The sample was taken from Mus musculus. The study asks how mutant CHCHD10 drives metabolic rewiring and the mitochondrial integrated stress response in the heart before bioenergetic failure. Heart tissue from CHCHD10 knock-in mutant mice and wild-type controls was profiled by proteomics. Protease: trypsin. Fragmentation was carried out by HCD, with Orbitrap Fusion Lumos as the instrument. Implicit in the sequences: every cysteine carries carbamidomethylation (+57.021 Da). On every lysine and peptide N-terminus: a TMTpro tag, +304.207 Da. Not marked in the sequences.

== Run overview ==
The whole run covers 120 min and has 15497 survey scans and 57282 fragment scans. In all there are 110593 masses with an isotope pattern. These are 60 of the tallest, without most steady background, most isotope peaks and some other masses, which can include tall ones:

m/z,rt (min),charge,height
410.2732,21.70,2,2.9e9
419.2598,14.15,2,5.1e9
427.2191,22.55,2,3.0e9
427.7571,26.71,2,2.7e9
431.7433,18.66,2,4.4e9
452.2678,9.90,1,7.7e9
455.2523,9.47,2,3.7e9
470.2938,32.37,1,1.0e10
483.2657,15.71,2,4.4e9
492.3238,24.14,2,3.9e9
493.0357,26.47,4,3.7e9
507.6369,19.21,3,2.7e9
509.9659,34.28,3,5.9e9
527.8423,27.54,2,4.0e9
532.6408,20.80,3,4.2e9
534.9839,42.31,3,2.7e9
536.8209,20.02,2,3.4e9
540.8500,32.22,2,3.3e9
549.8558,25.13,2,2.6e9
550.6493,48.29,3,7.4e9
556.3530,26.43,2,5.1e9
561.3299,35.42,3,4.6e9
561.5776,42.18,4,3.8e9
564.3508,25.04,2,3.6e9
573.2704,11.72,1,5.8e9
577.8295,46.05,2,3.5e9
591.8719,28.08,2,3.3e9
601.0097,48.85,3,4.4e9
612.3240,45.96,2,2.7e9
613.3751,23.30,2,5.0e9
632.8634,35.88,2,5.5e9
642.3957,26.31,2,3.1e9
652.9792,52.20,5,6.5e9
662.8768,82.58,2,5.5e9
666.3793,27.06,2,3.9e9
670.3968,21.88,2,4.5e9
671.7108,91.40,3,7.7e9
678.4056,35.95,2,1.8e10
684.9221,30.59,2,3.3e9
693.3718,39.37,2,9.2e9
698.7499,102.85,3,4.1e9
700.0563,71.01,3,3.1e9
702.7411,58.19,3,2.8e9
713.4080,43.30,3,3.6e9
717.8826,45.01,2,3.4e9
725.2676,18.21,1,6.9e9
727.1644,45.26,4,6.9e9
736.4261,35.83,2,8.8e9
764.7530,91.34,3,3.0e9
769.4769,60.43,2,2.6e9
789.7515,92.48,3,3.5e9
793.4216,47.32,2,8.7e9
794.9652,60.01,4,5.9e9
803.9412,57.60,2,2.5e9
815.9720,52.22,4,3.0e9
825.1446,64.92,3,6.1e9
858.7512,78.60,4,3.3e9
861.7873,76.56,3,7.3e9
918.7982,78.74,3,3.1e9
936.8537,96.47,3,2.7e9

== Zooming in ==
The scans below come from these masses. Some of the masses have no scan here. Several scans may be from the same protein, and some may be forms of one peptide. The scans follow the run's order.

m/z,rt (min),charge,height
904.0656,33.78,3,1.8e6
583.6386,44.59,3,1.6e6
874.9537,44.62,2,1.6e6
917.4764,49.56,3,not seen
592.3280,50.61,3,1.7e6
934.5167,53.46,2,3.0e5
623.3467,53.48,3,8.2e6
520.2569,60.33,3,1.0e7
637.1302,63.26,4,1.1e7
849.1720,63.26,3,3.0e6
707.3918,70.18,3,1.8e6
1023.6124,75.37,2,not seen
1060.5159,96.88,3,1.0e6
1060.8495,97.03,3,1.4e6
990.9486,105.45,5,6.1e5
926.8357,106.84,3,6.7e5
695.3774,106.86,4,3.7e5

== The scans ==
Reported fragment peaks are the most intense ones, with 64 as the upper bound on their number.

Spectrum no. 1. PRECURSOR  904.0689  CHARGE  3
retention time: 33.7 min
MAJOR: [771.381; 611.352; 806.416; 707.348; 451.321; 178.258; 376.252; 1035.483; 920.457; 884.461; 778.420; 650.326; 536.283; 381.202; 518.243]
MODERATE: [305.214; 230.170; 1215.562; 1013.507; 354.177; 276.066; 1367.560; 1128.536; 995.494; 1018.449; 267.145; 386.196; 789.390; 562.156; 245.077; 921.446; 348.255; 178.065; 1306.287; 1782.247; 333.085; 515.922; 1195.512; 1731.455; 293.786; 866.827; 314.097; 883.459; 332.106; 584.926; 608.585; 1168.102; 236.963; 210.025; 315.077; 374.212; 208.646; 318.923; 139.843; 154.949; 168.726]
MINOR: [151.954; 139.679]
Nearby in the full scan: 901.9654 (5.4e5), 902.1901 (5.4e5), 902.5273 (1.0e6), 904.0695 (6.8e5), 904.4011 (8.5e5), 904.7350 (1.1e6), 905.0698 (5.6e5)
Fragment annotation: y1 at 451.321, y2 at 611.352, y3 at 771.381, y3++ at 386.196, y4 at 884.461, y5 at 1013.507, y6 at 1128.536, y7 at 1215.562, b1 at 376.252, b2 at 536.283, b3 at 650.326, b4 at 707.348, b5 at 806.416, b6 at 920.457, b7 at 1035.483, b8 at 1195.512, b10 at 1367.560, y5-H2O at 995.494, b5-NH3 at 789.390, a1 at 348.255, a5 at 778.420, DE internal at 245.077, DC internal at 276.066, DCG internal at 333.085, intact tag at 305.214
Suggested sequence: ACNGVNDCGDQSDELCCK
Certainty: 0.99

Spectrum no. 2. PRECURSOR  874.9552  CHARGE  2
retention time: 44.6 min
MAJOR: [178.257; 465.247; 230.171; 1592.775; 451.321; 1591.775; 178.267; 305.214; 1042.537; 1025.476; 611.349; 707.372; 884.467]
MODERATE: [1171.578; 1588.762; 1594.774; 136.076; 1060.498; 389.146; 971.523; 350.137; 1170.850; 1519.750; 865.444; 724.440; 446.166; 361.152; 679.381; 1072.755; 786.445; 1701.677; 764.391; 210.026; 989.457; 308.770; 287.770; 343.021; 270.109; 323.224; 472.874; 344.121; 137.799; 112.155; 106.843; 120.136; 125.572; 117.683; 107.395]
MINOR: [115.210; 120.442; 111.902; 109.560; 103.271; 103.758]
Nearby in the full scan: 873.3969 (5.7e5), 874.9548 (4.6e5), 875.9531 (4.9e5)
Fragment annotation: y1 at 451.321, y2 at 611.349, y3 at 724.440, y4 at 884.467, y6 at 1042.537, y7 at 1171.578, b1 at 465.247, b3 at 707.372, b4 at 764.391, b5 at 865.444, b6 at 1025.476, a3 at 679.381, intact tag at 305.214
Suggested sequence: CIEGTCICK
Certainty: 0.99

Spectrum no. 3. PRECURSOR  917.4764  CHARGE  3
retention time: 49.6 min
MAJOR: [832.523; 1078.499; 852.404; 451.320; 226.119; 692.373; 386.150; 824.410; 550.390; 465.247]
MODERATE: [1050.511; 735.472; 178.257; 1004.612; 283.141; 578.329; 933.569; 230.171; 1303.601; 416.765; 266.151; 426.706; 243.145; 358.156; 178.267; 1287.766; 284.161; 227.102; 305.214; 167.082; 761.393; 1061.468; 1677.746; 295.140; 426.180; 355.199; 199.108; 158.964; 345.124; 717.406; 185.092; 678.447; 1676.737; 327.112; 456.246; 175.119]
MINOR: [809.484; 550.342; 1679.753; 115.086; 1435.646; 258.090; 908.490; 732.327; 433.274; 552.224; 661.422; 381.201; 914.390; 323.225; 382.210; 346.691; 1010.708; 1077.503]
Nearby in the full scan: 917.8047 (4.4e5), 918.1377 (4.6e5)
Fragment annotation: y1 at 451.320, y2 at 550.390, y3 at 678.447, y4 at 735.472, y5 at 832.523, y5++ at 416.765, y6 at 933.569, y7 at 1004.612, y10 at 1287.766, b1 at 465.247, b2 at 578.329, b3 at 692.373, b4 at 852.404, b6 at 1078.499, b8 at 1303.601, y3-NH3 at 661.422, b6-NH3 at 1061.468, a4 at 824.410, a6 at 1050.511, PS-H2O internal at 167.082, PS internal at 185.092, TP internal at 199.108, PQ internal at 226.119, PE internal at 227.102, CP internal at 258.090, PSV-H2O internal at 266.151, PGQ internal at 283.141, PSV internal at 284.161, CPS-H2O internal at 327.112, CPS internal at 345.124, PSVA internal at 355.199, PGQV internal at 382.210, PQC internal at 386.150, PSVAT internal at 456.246, intact tag at 305.214
Suggested sequence: CLNCPEPQCPSVATPGQVK
Certainty: 0.90

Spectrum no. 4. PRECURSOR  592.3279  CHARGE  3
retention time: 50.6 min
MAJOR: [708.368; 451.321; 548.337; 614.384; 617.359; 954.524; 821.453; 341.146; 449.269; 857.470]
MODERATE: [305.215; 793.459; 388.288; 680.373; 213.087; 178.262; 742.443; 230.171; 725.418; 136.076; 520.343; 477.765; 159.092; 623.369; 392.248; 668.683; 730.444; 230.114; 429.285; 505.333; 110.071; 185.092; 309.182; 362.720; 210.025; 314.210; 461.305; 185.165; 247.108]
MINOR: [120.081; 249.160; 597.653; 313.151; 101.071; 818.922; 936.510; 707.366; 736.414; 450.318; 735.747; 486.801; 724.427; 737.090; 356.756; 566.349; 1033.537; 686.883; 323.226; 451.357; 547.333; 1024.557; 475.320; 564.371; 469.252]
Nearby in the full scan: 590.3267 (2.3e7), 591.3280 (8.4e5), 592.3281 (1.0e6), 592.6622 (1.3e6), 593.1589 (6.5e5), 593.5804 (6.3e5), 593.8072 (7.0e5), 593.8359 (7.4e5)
Fragment annotation: y1 at 451.321, y2 at 614.384, y3 at 742.443, y4 at 857.470, y5 at 954.524, y5++ at 477.765, b1 at 392.248, b2 at 449.269, b3 at 548.337, b4 at 708.368, b5 at 821.453, b7 at 1033.537, y3-NH3 at 725.418, y5-H2O at 936.510, y5-NH3++ at 469.252, a3 at 520.343, a4 at 680.373, a5 at 793.459, PD-CO internal at 185.092, PD internal at 213.087, PDQ internal at 341.146, Q immonium at 101.071, Y immonium at 136.076, intact tag at 305.215
Suggested sequence: SGVCIPDQYK
Certainty: 0.99

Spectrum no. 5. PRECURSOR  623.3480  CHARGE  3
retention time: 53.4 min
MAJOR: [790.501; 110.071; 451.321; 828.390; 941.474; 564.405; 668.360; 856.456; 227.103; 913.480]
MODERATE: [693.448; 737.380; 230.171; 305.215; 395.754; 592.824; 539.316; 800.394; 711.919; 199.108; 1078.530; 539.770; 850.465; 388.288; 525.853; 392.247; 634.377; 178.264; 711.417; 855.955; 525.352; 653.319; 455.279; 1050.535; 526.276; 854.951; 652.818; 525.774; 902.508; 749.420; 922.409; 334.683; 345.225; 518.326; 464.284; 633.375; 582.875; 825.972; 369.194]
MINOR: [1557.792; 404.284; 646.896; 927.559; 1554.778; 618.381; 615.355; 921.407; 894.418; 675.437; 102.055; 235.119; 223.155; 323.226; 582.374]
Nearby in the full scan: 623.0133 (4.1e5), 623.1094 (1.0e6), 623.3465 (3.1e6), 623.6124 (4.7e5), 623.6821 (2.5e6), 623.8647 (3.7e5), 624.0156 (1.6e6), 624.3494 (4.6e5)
Fragment annotation: y1 at 451.321, y2 at 564.405, y3 at 693.448, y4 at 790.501, y4++ at 395.754, y5 at 927.559, y5++ at 464.284, b1 at 392.247, b2 at 539.316, b3 at 668.360, b4 at 828.390, b5 at 941.474, b6 at 1078.530, b6++ at 539.770, b8++ at 652.818, y3-H2O at 675.437, y5-H2O++ at 455.279, a4 at 800.394, a5 at 913.480, a6 at 1050.535, PE-CO internal at 199.108, PE internal at 227.103, HP internal at 235.119, E immonium at 102.055, H immonium at 110.071, intact tag at 305.215, b8++ isotope at 653.319
Suggested sequence: SFECLHPEIK
Certainty: 0.99

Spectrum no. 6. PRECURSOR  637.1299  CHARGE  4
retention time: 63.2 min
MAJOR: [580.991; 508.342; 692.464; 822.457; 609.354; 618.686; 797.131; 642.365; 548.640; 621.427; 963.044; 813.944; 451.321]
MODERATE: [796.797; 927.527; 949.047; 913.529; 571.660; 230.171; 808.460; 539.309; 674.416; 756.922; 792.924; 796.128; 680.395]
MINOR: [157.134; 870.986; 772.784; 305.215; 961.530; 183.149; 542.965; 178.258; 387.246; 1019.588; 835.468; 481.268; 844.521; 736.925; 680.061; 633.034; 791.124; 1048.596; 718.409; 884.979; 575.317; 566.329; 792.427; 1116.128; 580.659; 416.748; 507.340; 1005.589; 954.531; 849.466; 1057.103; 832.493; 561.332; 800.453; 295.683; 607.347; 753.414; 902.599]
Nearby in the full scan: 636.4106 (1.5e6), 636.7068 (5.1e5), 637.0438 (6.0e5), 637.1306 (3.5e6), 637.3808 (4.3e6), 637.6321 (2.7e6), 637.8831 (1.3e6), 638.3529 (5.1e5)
Fragment annotation: y1 at 451.321, y2 at 508.342, y3 at 621.427, y4 at 692.464, y6 at 902.599, b2++ at 295.683, b4 at 832.493, b4++ at 416.748, b5 at 961.530, b5++ at 481.268, b9++ at 736.925, b11++ at 822.457, b11+++ at 548.640, b12++ at 870.986, b12+++ at 580.991, b13++ at 927.527, b13+++ at 618.686, b14++ at 963.044, b14+++ at 642.365, b15++ at 1019.588, b15+++ at 680.061, y14-NH3++ at 913.529, b7-NH3++ at 607.347, b10-NH3++ at 756.922, b11-NH3++ at 813.944, b14-NH3++ at 954.531, intact tag at 305.215, b15+++ isotope at 680.395
Suggested sequence: ERIEEIRLEGNPIALGK
Certainty: 0.99

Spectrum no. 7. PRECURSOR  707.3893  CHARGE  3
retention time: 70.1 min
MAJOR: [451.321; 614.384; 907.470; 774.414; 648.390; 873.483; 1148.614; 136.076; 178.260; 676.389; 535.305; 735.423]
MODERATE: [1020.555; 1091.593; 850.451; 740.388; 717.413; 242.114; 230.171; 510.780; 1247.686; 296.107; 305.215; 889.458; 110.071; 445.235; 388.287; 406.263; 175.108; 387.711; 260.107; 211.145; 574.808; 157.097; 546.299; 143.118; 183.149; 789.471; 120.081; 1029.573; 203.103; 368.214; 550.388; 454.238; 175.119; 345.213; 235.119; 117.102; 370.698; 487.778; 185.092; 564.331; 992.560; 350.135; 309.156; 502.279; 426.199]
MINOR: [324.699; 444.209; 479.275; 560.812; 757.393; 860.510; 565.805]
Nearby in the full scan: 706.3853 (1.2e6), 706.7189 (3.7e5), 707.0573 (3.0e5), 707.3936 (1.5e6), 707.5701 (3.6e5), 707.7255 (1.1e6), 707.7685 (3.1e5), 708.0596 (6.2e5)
Fragment annotation: y1 at 451.321, y2 at 614.384, y3 at 774.414, y3++ at 387.711, y4 at 873.483, y6 at 1029.573, b1 at 406.263, b2 at 535.305, b3 at 648.390, b4 at 735.423, b5 at 850.451, b6 at 907.470, b7 at 1020.555, b8 at 1091.593, b9 at 1148.614, b10 at 1247.686, y3-NH3 at 757.393, b4-H2O at 717.413, b6-H2O at 889.458, a7 at 992.560, GV internal at 157.097, VC internal at 260.107, Y immonium at 136.076, intact tag at 305.215
Suggested sequence: TELSN(+0.98)GLAGVVCYK
Certainty: 0.99

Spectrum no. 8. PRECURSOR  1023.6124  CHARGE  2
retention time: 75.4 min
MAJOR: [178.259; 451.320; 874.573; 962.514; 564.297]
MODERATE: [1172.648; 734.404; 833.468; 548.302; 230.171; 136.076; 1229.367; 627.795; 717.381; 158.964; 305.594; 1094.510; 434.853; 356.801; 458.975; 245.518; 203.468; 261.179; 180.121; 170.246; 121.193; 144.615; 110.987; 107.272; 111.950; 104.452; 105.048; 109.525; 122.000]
Fragment annotation: y1 at 451.320, y5 at 874.573, b3 at 564.297, b5 at 734.404, b6 at 833.468, b7 at 962.514, b9 at 1172.648
Suggested sequence: SGDGIVEPIPLNVK
Certainty: 0.90

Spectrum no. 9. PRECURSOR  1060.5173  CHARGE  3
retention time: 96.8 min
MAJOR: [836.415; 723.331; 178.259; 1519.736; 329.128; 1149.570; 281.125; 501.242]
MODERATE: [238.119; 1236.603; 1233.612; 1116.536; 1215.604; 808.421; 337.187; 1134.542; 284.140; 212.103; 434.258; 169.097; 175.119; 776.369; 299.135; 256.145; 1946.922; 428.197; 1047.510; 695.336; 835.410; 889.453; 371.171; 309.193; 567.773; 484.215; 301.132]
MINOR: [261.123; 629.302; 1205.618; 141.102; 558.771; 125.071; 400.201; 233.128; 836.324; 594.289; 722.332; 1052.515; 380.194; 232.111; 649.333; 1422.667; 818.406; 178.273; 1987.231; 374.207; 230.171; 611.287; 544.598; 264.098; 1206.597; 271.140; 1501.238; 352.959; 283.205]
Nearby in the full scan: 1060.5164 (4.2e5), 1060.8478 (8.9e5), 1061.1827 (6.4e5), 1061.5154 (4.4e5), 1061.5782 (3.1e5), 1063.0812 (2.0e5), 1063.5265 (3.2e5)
Fragment annotation: y1 at 175.119, y4 at 501.242, y5 at 629.302, y6 at 776.369, y7 at 889.453, y8 at 1052.515, y9 at 1149.570, y10 at 1236.603, y12 at 1519.736, y16 at 1946.922, b1 at 434.258, b2 at 594.289, b3 at 723.331, b4 at 836.415, b6 at 1047.510, b7 at 1134.542, b8 at 1233.612, y4-NH3 at 484.215, y5-H2O at 611.287, b4-H2O at 818.406, b7-H2O at 1116.536, b8-H2O at 1215.604, a3 at 695.336, a4 at 808.421, a8 at 1205.618, PA-CO internal at 141.102, PA internal at 169.097, PN internal at 212.103, PY-CO internal at 233.128, PW-CO internal at 256.145, PY internal at 261.123, PNS-H2O internal at 281.125, PW internal at 284.140, PNS internal at 299.135, PAC internal at 329.128, PWS internal at 371.171, PYL internal at 374.207, VPAC internal at 428.197, PYLFQ internal at 649.333
Suggested sequence: ECELPNSVPACVPWSPYLFQPNDR
Certainty: 0.99

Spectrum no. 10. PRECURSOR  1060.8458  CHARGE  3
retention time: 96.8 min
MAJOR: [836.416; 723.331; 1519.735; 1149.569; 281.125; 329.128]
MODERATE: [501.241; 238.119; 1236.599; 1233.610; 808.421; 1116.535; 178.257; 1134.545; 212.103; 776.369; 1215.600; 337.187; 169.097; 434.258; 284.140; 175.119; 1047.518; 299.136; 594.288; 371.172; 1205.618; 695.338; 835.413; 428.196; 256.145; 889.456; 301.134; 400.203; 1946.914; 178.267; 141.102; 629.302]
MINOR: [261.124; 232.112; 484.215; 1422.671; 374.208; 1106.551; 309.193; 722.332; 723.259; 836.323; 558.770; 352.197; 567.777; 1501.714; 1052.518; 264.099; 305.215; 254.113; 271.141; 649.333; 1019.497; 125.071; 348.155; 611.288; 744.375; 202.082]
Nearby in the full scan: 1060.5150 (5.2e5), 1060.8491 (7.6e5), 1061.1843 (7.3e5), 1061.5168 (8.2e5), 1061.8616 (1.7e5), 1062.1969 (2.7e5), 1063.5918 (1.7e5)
Fragment annotation: y1 at 175.119, y4 at 501.241, y5 at 629.302, y6 at 776.369, y7 at 889.456, y8 at 1052.518, y9 at 1149.569, y10 at 1236.599, y11 at 1422.671, y12 at 1519.735, y16 at 1946.914, b1 at 434.258, b2 at 594.288, b3 at 723.331, b4 at 836.416, b6 at 1047.518, b7 at 1134.545, b8 at 1233.610, y4-NH3 at 484.215, y5-H2O at 611.288, y12-H2O at 1501.714, b7-H2O at 1116.535, b8-H2O at 1215.600, a3 at 695.338, a4 at 808.421, a7 at 1106.551, a8 at 1205.618, PA-CO internal at 141.102, PA internal at 169.097, NS internal at 202.082, PN internal at 212.103, PW-CO internal at 256.145, PY internal at 261.124, PNS-H2O internal at 281.125, PW internal at 284.140, PNS internal at 299.136, PAC internal at 329.128, SPY internal at 348.155, PWS internal at 371.172, PYL internal at 374.208, VPAC internal at 428.196, PYLFQ internal at 649.333, PWSPYL internal at 744.375, intact tag at 305.215
Suggested sequence: ECELPNSVPACVPWSPYLFQPNDR as its M+1 isotope
Certainty: 0.99

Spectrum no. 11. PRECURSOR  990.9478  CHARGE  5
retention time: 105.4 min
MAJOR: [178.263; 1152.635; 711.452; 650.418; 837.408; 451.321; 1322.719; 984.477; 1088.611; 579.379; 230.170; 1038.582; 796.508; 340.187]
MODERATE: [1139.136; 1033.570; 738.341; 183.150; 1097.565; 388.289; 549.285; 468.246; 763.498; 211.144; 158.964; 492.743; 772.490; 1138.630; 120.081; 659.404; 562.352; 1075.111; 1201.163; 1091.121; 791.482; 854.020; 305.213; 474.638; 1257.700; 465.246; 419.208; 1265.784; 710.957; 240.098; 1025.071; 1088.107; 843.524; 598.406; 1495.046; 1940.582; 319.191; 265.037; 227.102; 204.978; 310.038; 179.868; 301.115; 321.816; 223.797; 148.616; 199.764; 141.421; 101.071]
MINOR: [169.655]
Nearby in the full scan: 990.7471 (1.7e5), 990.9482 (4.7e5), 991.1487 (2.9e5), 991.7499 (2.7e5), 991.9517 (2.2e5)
Fragment annotation: no ion series assigned
Suggested sequence: none found

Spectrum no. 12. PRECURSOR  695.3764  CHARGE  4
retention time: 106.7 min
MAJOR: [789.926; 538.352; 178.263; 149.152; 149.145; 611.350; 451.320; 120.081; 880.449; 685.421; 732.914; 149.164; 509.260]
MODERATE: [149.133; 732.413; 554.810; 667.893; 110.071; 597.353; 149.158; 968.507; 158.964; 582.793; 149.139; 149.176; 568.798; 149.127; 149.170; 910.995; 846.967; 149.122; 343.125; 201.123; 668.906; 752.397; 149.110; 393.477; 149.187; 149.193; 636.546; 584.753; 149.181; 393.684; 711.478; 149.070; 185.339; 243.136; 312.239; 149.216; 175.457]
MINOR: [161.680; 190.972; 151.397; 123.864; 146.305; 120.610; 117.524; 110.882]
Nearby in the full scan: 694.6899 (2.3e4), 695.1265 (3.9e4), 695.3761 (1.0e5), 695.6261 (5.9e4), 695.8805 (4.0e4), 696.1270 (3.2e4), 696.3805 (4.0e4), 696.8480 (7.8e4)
Fragment annotation: y1 at 451.320, y2 at 538.352, y3 at 685.421, b7++ at 554.810, b8++ at 611.350, b9++ at 667.893, b10++ at 732.413, b11++ at 789.926, b13++ at 910.995, b14++ at 968.507, IE internal at 243.136, F immonium at 120.081, b10++ isotope at 732.914
Suggested sequence: RLDFTGNLIEDIEDGTFSK
Certainty: 0.99

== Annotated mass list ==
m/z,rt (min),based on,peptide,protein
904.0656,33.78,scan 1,ACNGVNDCGDQSDELCCK,Cfi
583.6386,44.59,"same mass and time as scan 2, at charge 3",CIEGTCICK,Cfi
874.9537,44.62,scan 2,CIEGTCICK,Cfi
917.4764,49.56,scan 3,CLNCPEPQCPSVATPGQVK,Rnf14
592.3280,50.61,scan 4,SGVCIPDQYK,Cfi
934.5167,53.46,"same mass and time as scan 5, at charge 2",SFECLHPEIK,Cfi
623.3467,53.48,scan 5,SFECLHPEIK,Cfi
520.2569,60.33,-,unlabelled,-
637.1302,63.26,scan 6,ERIEEIRLEGNPIALGK,Ogn
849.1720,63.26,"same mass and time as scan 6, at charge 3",ERIEEIRLEGNPIALGK,Ogn
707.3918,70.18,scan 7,TELSN(+0.98)GLAGVVCYK,Cfi
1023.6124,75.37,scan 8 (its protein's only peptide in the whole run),SGDGIVEPIPLNVK,Gpatch11 (rests on one peptide)
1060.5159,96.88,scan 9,ECELPNSVPACVPWSPYLFQPNDR,Cfi
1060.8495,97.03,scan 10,ECELPNSVPACVPWSPYLFQPNDR as its M+1 isotope,Cfi
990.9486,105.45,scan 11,unlabelled,-
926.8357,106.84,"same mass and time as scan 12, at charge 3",RLDFTGNLIEDIEDGTFSK,Ogn
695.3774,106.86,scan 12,RLDFTGNLIEDIEDGTFSK,Ogn

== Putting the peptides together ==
- Scans 1, 2, 4, 5, 7, 9 and 10: 6 peptides of Complement factor I (Cfi, Q61129). These scans cover residues 57-65, 93-102, 208-221, 245-262, 273-282 and 463-486 of its 603 residues.
- Scans 6 and 12: 2 peptides of Mimecan (Ogn, Q62000). These scans cover residues 147-165 and 265-281 of its 298 residues.